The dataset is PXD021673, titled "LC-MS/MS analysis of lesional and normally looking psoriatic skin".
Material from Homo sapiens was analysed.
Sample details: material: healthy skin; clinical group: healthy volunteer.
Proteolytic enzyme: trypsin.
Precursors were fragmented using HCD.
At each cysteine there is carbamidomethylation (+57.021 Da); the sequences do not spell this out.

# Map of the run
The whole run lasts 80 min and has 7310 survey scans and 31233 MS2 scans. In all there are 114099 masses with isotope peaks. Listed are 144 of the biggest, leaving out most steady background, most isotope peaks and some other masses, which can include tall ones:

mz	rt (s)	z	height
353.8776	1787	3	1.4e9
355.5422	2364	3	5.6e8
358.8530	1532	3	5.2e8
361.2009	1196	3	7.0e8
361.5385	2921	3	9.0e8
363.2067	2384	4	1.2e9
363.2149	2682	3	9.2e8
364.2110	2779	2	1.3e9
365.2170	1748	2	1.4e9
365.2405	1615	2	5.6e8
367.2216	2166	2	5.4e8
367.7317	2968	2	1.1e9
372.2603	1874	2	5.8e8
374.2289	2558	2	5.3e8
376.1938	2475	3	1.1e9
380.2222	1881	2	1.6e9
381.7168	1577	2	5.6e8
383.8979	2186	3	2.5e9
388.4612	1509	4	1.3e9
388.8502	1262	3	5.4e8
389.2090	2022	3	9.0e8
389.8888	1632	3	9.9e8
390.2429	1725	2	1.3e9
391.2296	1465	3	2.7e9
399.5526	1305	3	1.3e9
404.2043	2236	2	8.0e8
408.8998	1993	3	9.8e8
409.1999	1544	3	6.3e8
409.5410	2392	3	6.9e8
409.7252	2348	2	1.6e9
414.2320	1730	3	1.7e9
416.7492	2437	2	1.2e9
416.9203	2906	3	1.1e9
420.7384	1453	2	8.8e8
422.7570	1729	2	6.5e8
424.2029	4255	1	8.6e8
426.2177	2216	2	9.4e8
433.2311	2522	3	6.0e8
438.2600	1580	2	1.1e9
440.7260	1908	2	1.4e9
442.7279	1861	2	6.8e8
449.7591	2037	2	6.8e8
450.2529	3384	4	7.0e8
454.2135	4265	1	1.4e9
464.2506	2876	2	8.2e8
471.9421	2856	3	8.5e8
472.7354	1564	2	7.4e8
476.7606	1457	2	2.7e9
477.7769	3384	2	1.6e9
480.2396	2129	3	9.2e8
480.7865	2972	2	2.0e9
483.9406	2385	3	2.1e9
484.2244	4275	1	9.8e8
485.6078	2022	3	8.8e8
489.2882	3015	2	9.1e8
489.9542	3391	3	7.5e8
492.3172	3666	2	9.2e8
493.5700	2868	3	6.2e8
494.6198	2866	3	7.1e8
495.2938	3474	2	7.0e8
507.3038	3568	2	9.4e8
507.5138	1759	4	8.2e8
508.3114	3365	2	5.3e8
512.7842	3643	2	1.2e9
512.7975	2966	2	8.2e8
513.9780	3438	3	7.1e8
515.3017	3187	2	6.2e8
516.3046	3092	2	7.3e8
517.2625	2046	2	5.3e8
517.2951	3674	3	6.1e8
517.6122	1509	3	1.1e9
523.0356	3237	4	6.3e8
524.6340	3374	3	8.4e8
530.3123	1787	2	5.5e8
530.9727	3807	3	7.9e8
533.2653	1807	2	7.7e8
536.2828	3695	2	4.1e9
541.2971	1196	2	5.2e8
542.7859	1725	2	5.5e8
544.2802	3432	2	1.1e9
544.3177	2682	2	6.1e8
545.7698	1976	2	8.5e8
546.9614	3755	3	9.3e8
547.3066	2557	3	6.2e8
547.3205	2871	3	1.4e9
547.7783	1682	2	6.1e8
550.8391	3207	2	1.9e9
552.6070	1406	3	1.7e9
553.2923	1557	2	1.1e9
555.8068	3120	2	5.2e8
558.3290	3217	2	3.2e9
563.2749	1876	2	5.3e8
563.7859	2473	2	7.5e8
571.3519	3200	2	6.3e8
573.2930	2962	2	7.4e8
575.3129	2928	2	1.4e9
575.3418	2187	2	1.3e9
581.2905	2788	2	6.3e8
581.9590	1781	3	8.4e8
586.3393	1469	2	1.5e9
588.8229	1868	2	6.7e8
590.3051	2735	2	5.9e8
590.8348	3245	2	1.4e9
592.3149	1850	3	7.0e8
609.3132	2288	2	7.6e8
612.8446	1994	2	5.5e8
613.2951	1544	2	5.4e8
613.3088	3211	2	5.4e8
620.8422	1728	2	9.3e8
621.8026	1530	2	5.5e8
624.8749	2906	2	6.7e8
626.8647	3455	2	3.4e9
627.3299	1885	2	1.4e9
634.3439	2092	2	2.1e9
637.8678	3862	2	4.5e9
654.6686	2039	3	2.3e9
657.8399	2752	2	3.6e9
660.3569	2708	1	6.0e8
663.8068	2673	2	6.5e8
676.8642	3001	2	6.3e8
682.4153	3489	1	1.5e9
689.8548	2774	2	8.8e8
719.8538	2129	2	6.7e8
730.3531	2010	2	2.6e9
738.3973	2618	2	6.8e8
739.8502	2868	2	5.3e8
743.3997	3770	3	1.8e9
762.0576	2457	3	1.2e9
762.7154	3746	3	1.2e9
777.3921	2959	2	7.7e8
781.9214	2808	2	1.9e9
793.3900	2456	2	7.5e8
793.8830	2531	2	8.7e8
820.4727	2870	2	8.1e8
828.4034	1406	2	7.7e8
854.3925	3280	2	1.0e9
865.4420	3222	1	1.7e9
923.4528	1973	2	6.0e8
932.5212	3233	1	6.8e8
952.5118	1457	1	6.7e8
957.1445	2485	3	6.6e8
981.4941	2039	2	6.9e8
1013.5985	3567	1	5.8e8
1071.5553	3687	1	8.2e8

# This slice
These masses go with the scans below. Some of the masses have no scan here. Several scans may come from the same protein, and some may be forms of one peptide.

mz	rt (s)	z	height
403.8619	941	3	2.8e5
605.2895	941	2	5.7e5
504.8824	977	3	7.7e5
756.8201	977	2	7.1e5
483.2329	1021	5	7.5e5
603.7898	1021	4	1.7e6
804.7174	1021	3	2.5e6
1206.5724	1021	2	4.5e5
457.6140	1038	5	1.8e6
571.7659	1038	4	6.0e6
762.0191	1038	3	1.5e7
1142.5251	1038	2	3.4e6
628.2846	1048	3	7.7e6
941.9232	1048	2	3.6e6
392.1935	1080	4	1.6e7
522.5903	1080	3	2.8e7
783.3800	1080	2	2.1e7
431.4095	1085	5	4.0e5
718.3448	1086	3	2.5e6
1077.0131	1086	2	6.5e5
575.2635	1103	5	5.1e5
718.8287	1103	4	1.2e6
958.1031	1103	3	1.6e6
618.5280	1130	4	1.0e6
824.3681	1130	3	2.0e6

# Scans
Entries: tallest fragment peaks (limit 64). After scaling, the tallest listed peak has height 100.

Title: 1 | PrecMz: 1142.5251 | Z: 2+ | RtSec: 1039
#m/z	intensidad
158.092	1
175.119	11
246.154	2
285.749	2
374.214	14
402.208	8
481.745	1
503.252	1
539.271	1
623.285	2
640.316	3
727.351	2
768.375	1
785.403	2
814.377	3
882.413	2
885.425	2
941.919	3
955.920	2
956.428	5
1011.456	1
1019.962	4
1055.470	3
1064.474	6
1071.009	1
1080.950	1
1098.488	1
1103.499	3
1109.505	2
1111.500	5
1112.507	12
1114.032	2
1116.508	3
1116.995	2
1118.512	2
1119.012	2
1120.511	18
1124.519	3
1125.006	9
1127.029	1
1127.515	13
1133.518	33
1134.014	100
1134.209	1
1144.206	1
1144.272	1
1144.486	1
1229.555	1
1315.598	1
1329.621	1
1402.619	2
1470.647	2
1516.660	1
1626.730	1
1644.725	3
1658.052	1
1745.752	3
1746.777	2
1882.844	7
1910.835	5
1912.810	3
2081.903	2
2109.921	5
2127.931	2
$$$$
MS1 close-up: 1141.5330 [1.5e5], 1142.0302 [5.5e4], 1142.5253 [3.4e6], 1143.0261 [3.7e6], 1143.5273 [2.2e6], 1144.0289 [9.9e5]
First choice: SGTRHTQNSSSGQAASSHEQAR
Conf.: confident, 99%
Peak labels: 158.092 (y1-NH3), 175.119 (y1), 246.154 (y2), 374.214 (y3), 402.208 (b4), 503.252 (y4), 539.271 (b5), 623.285 (b6-NH3), 640.316 (b6), 727.351 (y6), 768.375 (b7), 814.377 (y7), 882.413 (b8), 885.425 (y8), 941.919 (y18++), 955.920 (b19++), 1011.456 (b20-NH3++), 1019.962 (b20++), 1055.470 (b21++), 1124.519 (y11-NH3), 1133.518 (parent-H2O++), 1134.014 (parent-NH3++), 1315.598 (y13), 1402.619 (y14), 1470.647 (b15), 1516.660 (y15), 1626.730 (b17-H2O), 1644.725 (b17), 1745.752 (y17), 1882.844 (y18), 1910.835 (b19), 2109.921 (b21)

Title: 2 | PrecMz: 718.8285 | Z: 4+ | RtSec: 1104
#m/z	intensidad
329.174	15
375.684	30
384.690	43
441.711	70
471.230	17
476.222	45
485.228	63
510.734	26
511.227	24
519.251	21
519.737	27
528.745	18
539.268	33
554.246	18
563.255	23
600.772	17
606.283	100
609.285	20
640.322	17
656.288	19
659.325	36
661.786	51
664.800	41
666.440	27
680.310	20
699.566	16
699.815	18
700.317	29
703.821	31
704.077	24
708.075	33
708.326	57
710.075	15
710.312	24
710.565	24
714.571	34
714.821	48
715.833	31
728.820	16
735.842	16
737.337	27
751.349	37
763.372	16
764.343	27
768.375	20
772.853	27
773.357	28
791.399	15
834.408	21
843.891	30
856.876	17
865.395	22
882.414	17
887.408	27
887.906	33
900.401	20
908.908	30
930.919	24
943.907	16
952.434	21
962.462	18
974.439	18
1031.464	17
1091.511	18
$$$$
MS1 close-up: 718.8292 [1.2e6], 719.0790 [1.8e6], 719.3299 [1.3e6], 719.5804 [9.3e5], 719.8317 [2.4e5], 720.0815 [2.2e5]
Compared with scan 1, this peptide measures about 588.25 Da heavier. The peaks in common include that scan's b5, b6, b7 and b8. Moved by the same mass: scan 1's y1 to 763.372 (y7 here), y2 to 834.408 (y8 here), y3 to 962.462 (y9 here), y4 to 1091.511 (y10 here).
First choice: SGTRHTQNSSSGQAASSHEQAR(+0.98)SSAGER
Conf.: probable, 90%
Peak labels: 375.684 (b7-H2O++), 384.690 (b7++), 441.711 (b8++), 476.222 (b9-H2O++), 485.228 (b9++), 519.251 (y5), 519.737 (b10-H2O++), 528.745 (b10++), 539.268 (b5), 563.255 (b11-H2O++), 600.772 (b12++), 606.283 (y6), 640.322 (b6), 656.288 (b13-NH3++), 664.800 (b13++), 680.310 (b20+++), 700.317 (b14++), 714.571 (parent-NH3++++), 714.821 (parent-NH3++++ M+1), 728.820 (y14-NH3++), 735.842 (b15++), 737.337 (y14++), 751.349 (b7-NH3), 763.372 (y7), 764.343 (y15-NH3++), 768.375 (b7), 772.853 (y15++), 773.357 (y15++ M+1), 834.408 (y8), 856.876 (y17-NH3++), 865.395 (y17++), 882.414 (b8), 900.401 (y18-NH3++), 908.908 (y18++), 943.907 (y19-NH3++), 952.434 (y19++), 962.462 (y9), 1091.511 (y10)

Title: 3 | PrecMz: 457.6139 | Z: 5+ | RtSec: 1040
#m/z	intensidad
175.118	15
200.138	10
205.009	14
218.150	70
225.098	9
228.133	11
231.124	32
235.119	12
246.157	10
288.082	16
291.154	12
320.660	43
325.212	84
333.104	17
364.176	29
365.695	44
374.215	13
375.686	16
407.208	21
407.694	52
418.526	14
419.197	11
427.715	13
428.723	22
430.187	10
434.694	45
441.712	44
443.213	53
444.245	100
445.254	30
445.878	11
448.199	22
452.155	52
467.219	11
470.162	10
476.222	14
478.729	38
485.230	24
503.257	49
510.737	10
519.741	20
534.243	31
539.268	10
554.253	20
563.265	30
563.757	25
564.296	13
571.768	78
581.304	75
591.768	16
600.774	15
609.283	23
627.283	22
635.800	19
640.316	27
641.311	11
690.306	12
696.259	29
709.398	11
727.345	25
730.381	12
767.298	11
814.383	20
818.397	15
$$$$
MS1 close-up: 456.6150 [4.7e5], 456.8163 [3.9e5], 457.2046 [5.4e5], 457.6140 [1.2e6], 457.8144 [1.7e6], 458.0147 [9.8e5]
The same neutral mass as scan 1, at another charge and at about the same time. Shared peaks include scan 1's b5, b6, y1, y2, y3, y4, y6 and y7.
First choice: SGTRHTQNSSSGQAASSHEQAR
Conf.: confident, 99%
Peak labels: 175.118 (y1), 225.098 (internal SH), 246.157 (y2), 320.660 (b6++), 364.176 (y6++), 374.215 (y3), 375.686 (b7-H2O++), 407.694 (y7++), 434.694 (y8-NH3++), 441.712 (b8++), 443.213 (y8++), 467.219 (b14+++), 476.222 (b9-H2O++), 478.729 (y9++), 485.230 (b9++), 503.257 (y4), 519.741 (b10-H2O++), 534.243 (y10-NH3++), 539.268 (b5), 563.265 (b11-H2O++), 563.757 (b11-NH3++), 571.768 (parent++++), 591.768 (b12-H2O++), 600.774 (b12++), 640.316 (b6), 727.345 (y6), 814.383 (y7)

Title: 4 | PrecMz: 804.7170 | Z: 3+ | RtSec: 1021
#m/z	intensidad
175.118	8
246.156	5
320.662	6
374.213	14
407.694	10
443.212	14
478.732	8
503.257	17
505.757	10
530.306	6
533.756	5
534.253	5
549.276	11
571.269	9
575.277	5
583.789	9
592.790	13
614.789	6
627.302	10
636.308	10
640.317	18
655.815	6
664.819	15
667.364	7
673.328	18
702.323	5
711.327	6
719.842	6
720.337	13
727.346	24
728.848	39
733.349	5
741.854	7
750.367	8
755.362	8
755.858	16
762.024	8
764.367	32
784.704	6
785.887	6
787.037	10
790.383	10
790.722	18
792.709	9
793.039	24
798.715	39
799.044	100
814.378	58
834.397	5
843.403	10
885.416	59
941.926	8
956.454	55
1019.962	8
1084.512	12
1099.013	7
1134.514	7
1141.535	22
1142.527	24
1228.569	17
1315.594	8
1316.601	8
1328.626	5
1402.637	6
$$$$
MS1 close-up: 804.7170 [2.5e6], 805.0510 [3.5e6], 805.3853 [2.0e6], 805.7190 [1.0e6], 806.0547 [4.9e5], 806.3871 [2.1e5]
Relative to scan 1, the neutral mass is about 128.09 Da heavier. Recurring here: that scan's y3, y4, y6, y7, y8, y13, y14 and y18++. Moved by the same mass, divided by the ion's charge: that scan's b4 to 530.306 (b5 here), b5 to 667.364 (b6 here), b19++ to 1019.962 (b20++ here).
First choice: KSGTRHTQNSSSGQAASSHEQAR
Conf.: confident, 99%
Peak labels: 175.118 (y1), 246.156 (y2), 320.662 (y5++), 374.213 (y3), 407.694 (y7++), 443.212 (y8++), 478.732 (y9++), 503.257 (y4), 505.757 (b9++), 530.306 (b5), 533.756 (y10-H2O++), 534.253 (y10-NH3++), 549.276 (b10++), 571.269 (y11++), 583.789 (b11-H2O++), 592.790 (b11++), 614.789 (y12++), 627.302 (b12-H2O++), 636.308 (b12++), 640.317 (y5), 655.815 (b13-H2O++), 664.819 (b13++), 667.364 (b6), 719.842 (b14-H2O++), 720.337 (b14-NH3++), 727.346 (y6), 728.848 (b14++), 755.362 (b15-H2O++), 755.858 (b15-NH3++), 762.024 (y22+++), 764.367 (b15++), 798.715 (parent-H2O+++), 799.044 (parent-NH3+++), 814.378 (y7), 834.397 (b17-H2O++), 843.403 (b17++), 885.416 (y8), 941.926 (y18++), 956.454 (y9), 1019.962 (b20++), 1084.512 (y10), 1099.013 (y21++), 1141.535 (y11), 1142.527 (y22++), 1228.569 (y12), 1315.594 (y13), 1316.601 (y13 M+1), 1328.626 (b13), 1402.637 (y14)

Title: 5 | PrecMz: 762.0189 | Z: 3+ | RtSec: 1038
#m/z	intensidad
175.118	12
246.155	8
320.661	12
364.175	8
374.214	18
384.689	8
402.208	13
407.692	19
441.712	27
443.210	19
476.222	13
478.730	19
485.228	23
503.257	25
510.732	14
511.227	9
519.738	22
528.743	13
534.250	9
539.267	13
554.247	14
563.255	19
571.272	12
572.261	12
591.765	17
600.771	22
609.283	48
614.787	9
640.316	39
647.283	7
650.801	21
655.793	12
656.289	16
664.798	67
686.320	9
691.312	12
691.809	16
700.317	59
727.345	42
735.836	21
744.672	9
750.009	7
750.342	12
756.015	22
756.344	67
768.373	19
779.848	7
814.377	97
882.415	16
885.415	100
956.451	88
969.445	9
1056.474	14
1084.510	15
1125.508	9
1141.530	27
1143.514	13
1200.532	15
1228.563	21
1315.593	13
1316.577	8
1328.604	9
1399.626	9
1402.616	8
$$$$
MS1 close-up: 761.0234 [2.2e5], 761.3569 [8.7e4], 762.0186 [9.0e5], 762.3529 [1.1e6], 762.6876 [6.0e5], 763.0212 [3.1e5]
The same neutral mass as scan 1, in a different charge state and at about the same time. Recurring here: that scan's y2, y3, y4, y6, y7, y8, y13 and y14.
First choice: SGTRHTQNSSSGQAASSHEQAR
Conf.: confident, 99%
Peak labels: 175.118 (y1), 246.155 (y2), 320.661 (b6++), 364.175 (y6++), 374.214 (y3), 384.689 (b7++), 402.208 (b4), 407.692 (y7++), 441.712 (b8++), 443.210 (y8++), 476.222 (b9-H2O++), 478.730 (y9++), 485.228 (b9++), 503.257 (y4), 519.738 (b10-H2O++), 528.743 (b10++), 534.250 (y10-NH3++), 539.267 (b5), 563.255 (b11-H2O++), 571.272 (y11++), 572.261 (b11++), 591.765 (b12-H2O++), 600.771 (b12++), 614.787 (y12++), 640.316 (b6), 655.793 (b13-H2O++), 656.289 (b13-NH3++), 664.798 (b13++), 691.312 (b14-H2O++), 691.809 (b14-NH3++), 700.317 (b14++), 727.345 (y6), 735.836 (b15++), 756.015 (parent-H2O+++), 756.344 (parent-NH3+++), 768.373 (b7), 814.377 (y7), 882.415 (b8), 885.415 (y8), 956.451 (y9), 969.445 (b9), 1056.474 (b10), 1084.510 (y10), 1125.508 (b11-H2O), 1141.530 (y11), 1143.514 (b11), 1200.532 (b12), 1228.563 (y12), 1315.593 (y13), 1399.626 (b14), 1402.616 (y14)

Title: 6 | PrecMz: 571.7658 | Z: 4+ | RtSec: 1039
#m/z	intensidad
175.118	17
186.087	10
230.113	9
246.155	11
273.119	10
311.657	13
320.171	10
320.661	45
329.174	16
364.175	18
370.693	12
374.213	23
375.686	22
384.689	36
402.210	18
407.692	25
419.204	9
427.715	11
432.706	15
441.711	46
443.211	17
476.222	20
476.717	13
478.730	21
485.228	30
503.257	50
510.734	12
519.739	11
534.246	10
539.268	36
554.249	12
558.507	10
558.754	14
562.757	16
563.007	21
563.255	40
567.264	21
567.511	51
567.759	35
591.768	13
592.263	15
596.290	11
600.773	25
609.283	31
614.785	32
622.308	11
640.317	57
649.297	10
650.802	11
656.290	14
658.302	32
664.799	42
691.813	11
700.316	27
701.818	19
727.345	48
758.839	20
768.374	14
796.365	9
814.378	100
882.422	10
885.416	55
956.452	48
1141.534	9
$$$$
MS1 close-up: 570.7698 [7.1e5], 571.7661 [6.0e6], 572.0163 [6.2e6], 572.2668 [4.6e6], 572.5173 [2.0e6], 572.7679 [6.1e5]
Same neutral mass as scan 5, at another charge and at about the same time. The peaks in common include that scan's y7, y7++, y8, y8++, y9, y9++, y11 and y12++.
First choice: SGTRHTQNSSSGQAASSHEQAR
Conf.: confident, 99%
Peak labels: 175.118 (y1), 186.087 (internal GQ), 230.113 (internal TQ), 246.155 (y2), 273.119 (internal SGQ), 311.657 (b6-H2O++), 320.661 (b6++), 364.175 (y6++), 374.213 (y3), 375.686 (b7-H2O++), 384.689 (b7++), 402.210 (b4), 407.692 (y7++), 432.706 (b8-H2O++), 441.711 (b8++), 443.211 (y8++), 476.222 (b9-H2O++), 476.717 (b9-NH3++), 478.730 (y9++), 485.228 (b9++), 503.257 (y4), 519.739 (b10-H2O++), 534.246 (y10-NH3++), 539.268 (b5), 562.757 (y11-NH3++), 563.255 (b11-H2O++), 567.264 (parent-H2O++++), 567.511 (parent-NH3++++), 567.759 (parent-NH3++++ M+1), 591.768 (b12-H2O++), 600.773 (b12++), 614.785 (y12++), 622.308 (b6-H2O), 640.317 (b6), 649.297 (y13-H2O++), 656.290 (b13-NH3++), 658.302 (y13++), 664.799 (b13++), 700.316 (b14++), 701.818 (y14++), 727.345 (y6), 758.839 (y15++), 768.374 (b7), 796.365 (y7-H2O), 814.378 (y7), 882.422 (b8), 885.416 (y8), 956.452 (y9), 1141.534 (y11)

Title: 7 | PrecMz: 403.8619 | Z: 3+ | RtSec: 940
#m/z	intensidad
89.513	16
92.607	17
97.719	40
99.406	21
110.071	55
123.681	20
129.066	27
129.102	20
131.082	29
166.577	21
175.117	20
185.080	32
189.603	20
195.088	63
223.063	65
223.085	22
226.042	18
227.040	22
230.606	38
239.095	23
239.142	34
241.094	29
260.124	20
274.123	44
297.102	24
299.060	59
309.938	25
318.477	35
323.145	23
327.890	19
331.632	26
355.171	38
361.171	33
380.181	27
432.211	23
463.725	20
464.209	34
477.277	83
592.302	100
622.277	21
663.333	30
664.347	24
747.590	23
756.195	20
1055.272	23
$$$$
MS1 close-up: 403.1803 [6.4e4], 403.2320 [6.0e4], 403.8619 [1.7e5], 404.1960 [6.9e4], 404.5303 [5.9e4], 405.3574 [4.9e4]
First choice: AGHGHSADSSRK
Conf.: confident, 98%
Peak labels: 110.071 (immonium H), 129.066 (b2), 129.102 (y1-H2O), 230.606 (b5++), 239.142 (y4++), 274.123 (b6++), 323.145 (b4), 380.181 (y11+++), 463.725 (y9-H2O++), 464.209 (y9-NH3++), 477.277 (y4), 592.302 (y5), 663.333 (y6)

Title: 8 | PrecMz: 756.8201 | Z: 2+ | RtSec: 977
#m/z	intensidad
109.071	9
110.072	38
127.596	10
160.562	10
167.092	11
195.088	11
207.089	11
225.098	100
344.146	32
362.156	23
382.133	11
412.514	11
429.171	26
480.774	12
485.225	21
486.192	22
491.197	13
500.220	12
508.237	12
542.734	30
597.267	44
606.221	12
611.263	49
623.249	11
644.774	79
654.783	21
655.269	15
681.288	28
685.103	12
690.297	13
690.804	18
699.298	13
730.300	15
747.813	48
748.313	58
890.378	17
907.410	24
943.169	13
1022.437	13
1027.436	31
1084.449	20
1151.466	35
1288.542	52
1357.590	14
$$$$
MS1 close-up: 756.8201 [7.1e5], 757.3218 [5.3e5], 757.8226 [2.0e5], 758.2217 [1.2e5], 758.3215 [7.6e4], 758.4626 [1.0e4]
First choice: SHHEDRAGHGHSAD
Conf.: confident, 99%
Peak labels: 110.072 (immonium H), 167.092 (internal GH-CO), 195.088 (internal GH), 207.089 (b2-H2O), 225.098 (b2), 344.146 (b3-H2O), 362.156 (b3), 382.133 (internal HED), 429.171 (y4), 486.192 (y5), 491.197 (b4), 542.734 (b10++), 606.221 (b5), 611.263 (b11++), 623.249 (y6), 644.774 (y12++), 654.783 (b12++), 681.288 (b13-H2O++), 690.297 (b13++), 690.804 (b13++ M+1), 747.813 (parent-H2O++), 748.313 (parent-NH3++), 890.378 (b8), 907.410 (y9), 1022.437 (y10), 1027.436 (b9), 1084.449 (b10), 1151.466 (y11), 1288.542 (y12)

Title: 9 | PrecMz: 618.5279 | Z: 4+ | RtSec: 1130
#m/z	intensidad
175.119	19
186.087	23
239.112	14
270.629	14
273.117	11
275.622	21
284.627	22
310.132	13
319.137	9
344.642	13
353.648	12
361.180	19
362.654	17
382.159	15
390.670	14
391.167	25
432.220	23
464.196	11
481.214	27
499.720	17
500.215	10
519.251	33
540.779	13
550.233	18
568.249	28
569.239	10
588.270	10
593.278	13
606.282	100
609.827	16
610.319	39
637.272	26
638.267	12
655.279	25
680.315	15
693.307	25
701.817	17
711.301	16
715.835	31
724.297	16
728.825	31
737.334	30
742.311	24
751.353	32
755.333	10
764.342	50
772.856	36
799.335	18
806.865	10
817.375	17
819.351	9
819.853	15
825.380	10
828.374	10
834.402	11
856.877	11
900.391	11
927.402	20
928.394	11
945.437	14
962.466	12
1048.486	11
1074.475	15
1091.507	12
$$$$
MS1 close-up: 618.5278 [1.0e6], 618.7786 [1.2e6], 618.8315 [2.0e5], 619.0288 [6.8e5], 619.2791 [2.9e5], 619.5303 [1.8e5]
Compared with scan 2, this peptide measures about 401.20 Da lighter. Recurring here: scan 2's y5, y6, y8, y9, y10, y14++ and y15++. Moved by the same mass, divided by the ion's charge: scan 2's b6 to 239.112 (b2 here), b8 to 481.214 (b4 here), b9++ to 284.627 (b5++ here), b13++ to 464.196 (b9++ here), b14++ to 499.720 (b10++ here).
First choice: HTQNSSSGQAASSHEQAR(+0.98)SSAGER
Conf.: probable, 90%
Peak labels: 175.119 (y1), 186.087 (internal GQ), 239.112 (b2), 273.117 (internal SGQ), 275.622 (b5-H2O++), 284.627 (b5++), 319.137 (b6-H2O++), 361.180 (y3), 362.654 (b7-H2O++), 391.167 (b8-H2O++), 432.220 (y4), 464.196 (b9++), 481.214 (b4), 499.720 (b10++), 519.251 (y5), 550.233 (b5-H2O), 568.249 (b5), 588.270 (y6-H2O), 606.282 (y6), 637.272 (b6-H2O), 655.279 (b6), 693.307 (y13-NH3++), 701.817 (y13++), 724.297 (b7-H2O), 728.825 (y14-NH3++), 737.334 (y14++), 742.311 (b7), 764.342 (y15-NH3++), 772.856 (y15++), 799.335 (b8), 817.375 (y8-NH3), 819.351 (b16++), 819.853 (b16++ M+1), 828.374 (y16-NH3++), 834.402 (y8), 856.877 (y17-NH3++), 900.391 (y18-NH3++), 927.402 (b9), 945.437 (y9-NH3), 962.466 (y9), 1074.475 (y10-NH3), 1091.507 (y10)

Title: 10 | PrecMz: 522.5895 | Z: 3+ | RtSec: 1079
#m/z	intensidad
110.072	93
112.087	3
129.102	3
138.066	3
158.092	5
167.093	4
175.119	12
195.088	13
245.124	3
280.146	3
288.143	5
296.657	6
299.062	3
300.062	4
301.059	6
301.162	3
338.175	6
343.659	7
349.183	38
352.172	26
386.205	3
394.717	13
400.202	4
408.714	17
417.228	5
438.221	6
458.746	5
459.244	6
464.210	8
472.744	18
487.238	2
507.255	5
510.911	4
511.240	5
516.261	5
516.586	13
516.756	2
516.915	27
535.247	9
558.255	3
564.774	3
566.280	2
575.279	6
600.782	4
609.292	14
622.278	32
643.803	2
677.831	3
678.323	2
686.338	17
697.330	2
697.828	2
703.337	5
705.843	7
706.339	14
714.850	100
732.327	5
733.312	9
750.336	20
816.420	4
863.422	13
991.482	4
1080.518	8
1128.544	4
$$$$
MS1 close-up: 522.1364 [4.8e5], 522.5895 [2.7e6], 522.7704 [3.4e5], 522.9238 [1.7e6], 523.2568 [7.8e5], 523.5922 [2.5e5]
First choice: HGSRHQLQSADSSR
Conf.: confident, 99%
Peak labels: 110.072 (immonium H), 112.087 (immonium R-NH3), 158.092 (y1-NH3), 167.093 (a2), 175.119 (y1), 195.088 (b2), 245.124 (y2-NH3), 288.143 (b5++), 301.162 (internal GSR), 343.659 (b6-NH3++), 349.183 (y3), 352.172 (b6++), 400.202 (b7-NH3++), 408.714 (b7++), 438.221 (b4), 464.210 (y4), 472.744 (b8++), 487.238 (y9-H2O++), 507.255 (b9-H2O++), 516.261 (b9++), 516.586 (parent-H2O+++), 516.915 (parent-NH3+++), 535.247 (y5), 558.255 (b5-NH3), 564.774 (y10++), 575.279 (b5), 600.782 (b11-NH3++), 609.292 (b11++), 622.278 (y6), 643.803 (b12-H2O++), 677.831 (y12-NH3++), 686.338 (y12++), 703.337 (b6), 705.843 (y13-H2O++), 706.339 (y13-NH3++), 714.850 (y13++), 732.327 (y7-H2O), 733.312 (y7-NH3), 750.336 (y7), 816.420 (b7), 863.422 (y8), 991.482 (y9), 1128.544 (y10)

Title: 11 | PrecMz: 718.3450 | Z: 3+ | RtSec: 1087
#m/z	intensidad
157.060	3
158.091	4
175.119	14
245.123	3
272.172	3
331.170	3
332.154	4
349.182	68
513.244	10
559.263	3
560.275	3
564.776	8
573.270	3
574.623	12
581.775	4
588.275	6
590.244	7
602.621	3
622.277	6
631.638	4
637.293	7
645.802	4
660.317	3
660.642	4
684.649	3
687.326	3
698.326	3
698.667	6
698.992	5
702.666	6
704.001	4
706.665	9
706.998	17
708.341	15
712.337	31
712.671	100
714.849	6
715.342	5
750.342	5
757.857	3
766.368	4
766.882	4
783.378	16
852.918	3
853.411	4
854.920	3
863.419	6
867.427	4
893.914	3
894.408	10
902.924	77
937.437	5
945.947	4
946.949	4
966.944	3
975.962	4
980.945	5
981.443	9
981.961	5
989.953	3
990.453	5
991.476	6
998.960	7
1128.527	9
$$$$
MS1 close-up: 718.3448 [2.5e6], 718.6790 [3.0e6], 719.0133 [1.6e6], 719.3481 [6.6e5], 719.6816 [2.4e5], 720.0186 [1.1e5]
Compared with scan 10, this peptide measures about 587.27 Da heavier. Shared peaks include that scan's y3, y6, y7, y8, y9, y10, y10++ and y13++. Moved by the same mass, divided by the ion's charge: scan 10's b5++ to 581.775 (b11++ here), b6++ to 645.802 (b12++ here), b8++ to 766.368 (b14++ here), b11++ to 902.924 (b17++ here).
First choice: SSAGERHGSRHQLQSADSSR
Conf.: probable, 90%
Peak labels: 157.060 (b2-H2O), 158.091 (y1-NH3), 175.119 (y1), 245.123 (y2-NH3), 331.170 (y3-H2O), 332.154 (y3-NH3), 349.182 (y3), 513.244 (b10++), 560.275 (a6), 564.776 (y10++), 581.775 (b11++), 588.275 (b6), 622.277 (y6), 637.293 (b12-NH3++), 645.802 (b12++), 660.317 (y18+++), 712.337 (parent-H2O+++), 712.671 (parent-NH3+++), 714.849 (y13++), 750.342 (y7), 757.857 (b14-NH3++), 766.368 (b14++), 783.378 (y14++), 852.918 (y15-NH3++), 863.419 (y8), 893.914 (b17-H2O++), 894.408 (b17-NH3++), 902.924 (b17++), 937.437 (b18-H2O++), 945.947 (y17-NH3++), 980.945 (b19-H2O++), 981.443 (b19-NH3++), 989.953 (b19++), 990.453 (b19++ M+1), 991.476 (y9), 1128.527 (y10)

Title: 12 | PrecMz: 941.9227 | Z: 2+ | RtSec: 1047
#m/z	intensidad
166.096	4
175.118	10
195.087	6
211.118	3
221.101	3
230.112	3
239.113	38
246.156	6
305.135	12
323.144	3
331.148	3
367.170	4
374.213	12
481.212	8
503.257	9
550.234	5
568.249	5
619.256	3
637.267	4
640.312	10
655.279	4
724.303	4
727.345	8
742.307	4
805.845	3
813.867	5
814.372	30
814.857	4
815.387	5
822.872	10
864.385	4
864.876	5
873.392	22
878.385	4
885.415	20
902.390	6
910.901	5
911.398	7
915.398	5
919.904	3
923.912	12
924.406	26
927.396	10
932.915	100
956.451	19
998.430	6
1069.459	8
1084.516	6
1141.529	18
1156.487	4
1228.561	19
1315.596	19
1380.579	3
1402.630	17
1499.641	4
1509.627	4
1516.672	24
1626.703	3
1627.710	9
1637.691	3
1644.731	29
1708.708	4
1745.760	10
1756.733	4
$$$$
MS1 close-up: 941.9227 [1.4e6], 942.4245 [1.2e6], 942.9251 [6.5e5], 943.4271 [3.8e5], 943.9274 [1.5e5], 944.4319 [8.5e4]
Relative to scan 3, this peptide measures about 401.20 Da lighter. Recurring here: scan 3's y1, y2, y3, y4, y6 and y7. Moved by the same mass: that scan's b6 to 239.113 (b2 here).
First choice: HTQNSSSGQAASSHEQAR
Conf.: confident, 99%
Peak labels: 175.118 (y1), 211.118 (a2), 221.101 (b2-H2O), 230.112 (internal TQ), 239.113 (b2), 246.156 (y2), 367.170 (b3), 374.213 (y3), 481.212 (b4), 503.257 (y4), 550.234 (b5-H2O), 568.249 (b5), 637.267 (b6-H2O), 640.312 (y5), 655.279 (b6), 724.303 (b7-H2O), 727.345 (y6), 742.307 (b7), 813.867 (y16-H2O++), 814.372 (y7), 822.872 (y16++), 864.385 (y17-H2O++), 864.876 (y17-NH3++), 873.392 (y17++), 885.415 (y8), 927.396 (b9), 932.915 (parent-H2O++), 956.451 (y9), 998.430 (b10), 1069.459 (b11), 1084.516 (y10), 1141.529 (y11), 1156.487 (b12), 1228.561 (y12), 1315.596 (y13), 1380.579 (b14), 1402.630 (y14), 1499.641 (y15-NH3), 1509.627 (b15), 1516.672 (y15), 1626.703 (y16-H2O), 1627.710 (y16-NH3), 1637.691 (b16), 1644.731 (y16), 1708.708 (b17), 1745.760 (y17)

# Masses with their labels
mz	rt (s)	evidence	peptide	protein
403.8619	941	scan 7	AGHGHSADSSRK	FLG
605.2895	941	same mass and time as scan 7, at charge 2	AGHGHSADSSRK	FLG
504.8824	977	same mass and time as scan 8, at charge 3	SHHEDRAGHGHSAD	FLG
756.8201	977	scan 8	SHHEDRAGHGHSAD	FLG
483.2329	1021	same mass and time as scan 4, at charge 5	KSGTRHTQNSSSGQAASSHEQAR	FLG
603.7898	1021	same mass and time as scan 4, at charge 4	KSGTRHTQNSSSGQAASSHEQAR	FLG
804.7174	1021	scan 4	KSGTRHTQNSSSGQAASSHEQAR	FLG
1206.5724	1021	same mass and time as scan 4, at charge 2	KSGTRHTQNSSSGQAASSHEQAR	FLG
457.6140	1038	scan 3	SGTRHTQNSSSGQAASSHEQAR	FLG
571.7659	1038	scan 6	SGTRHTQNSSSGQAASSHEQAR	FLG
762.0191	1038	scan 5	SGTRHTQNSSSGQAASSHEQAR	FLG
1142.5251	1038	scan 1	SGTRHTQNSSSGQAASSHEQAR	FLG
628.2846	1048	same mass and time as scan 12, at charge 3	HTQNSSSGQAASSHEQAR	FLG
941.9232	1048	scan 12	HTQNSSSGQAASSHEQAR	FLG
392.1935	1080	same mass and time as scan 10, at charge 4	HGSRHQLQSADSSR	FLG
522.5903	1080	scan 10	HGSRHQLQSADSSR	FLG
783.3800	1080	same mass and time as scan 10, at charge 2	HGSRHQLQSADSSR	FLG
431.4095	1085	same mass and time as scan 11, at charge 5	SSAGERHGSRHQLQSADSSR	FLG
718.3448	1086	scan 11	SSAGERHGSRHQLQSADSSR	FLG
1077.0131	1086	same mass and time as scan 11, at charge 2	SSAGERHGSRHQLQSADSSR	FLG
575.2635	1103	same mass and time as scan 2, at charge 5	SGTRHTQNSSSGQAASSHEQAR(+0.98)SSAGER	FLG
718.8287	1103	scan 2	SGTRHTQNSSSGQAASSHEQAR(+0.98)SSAGER	FLG
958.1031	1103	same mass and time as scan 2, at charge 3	SGTRHTQNSSSGQAASSHEQAR(+0.98)SSAGER	FLG
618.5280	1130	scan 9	HTQNSSSGQAASSHEQAR(+0.98)SSAGER	FLG
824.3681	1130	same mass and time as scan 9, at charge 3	HTQNSSSGQAASSHEQAR(+0.98)SSAGER	FLG

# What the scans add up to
- Scans 1, 2, 3, 4, 5, 6, 7, 8, 9, 10, 11 and 12: 9 peptides of Filaggrin (FLG, P20930). These scans cover residues 662-721 of its 4061 residues.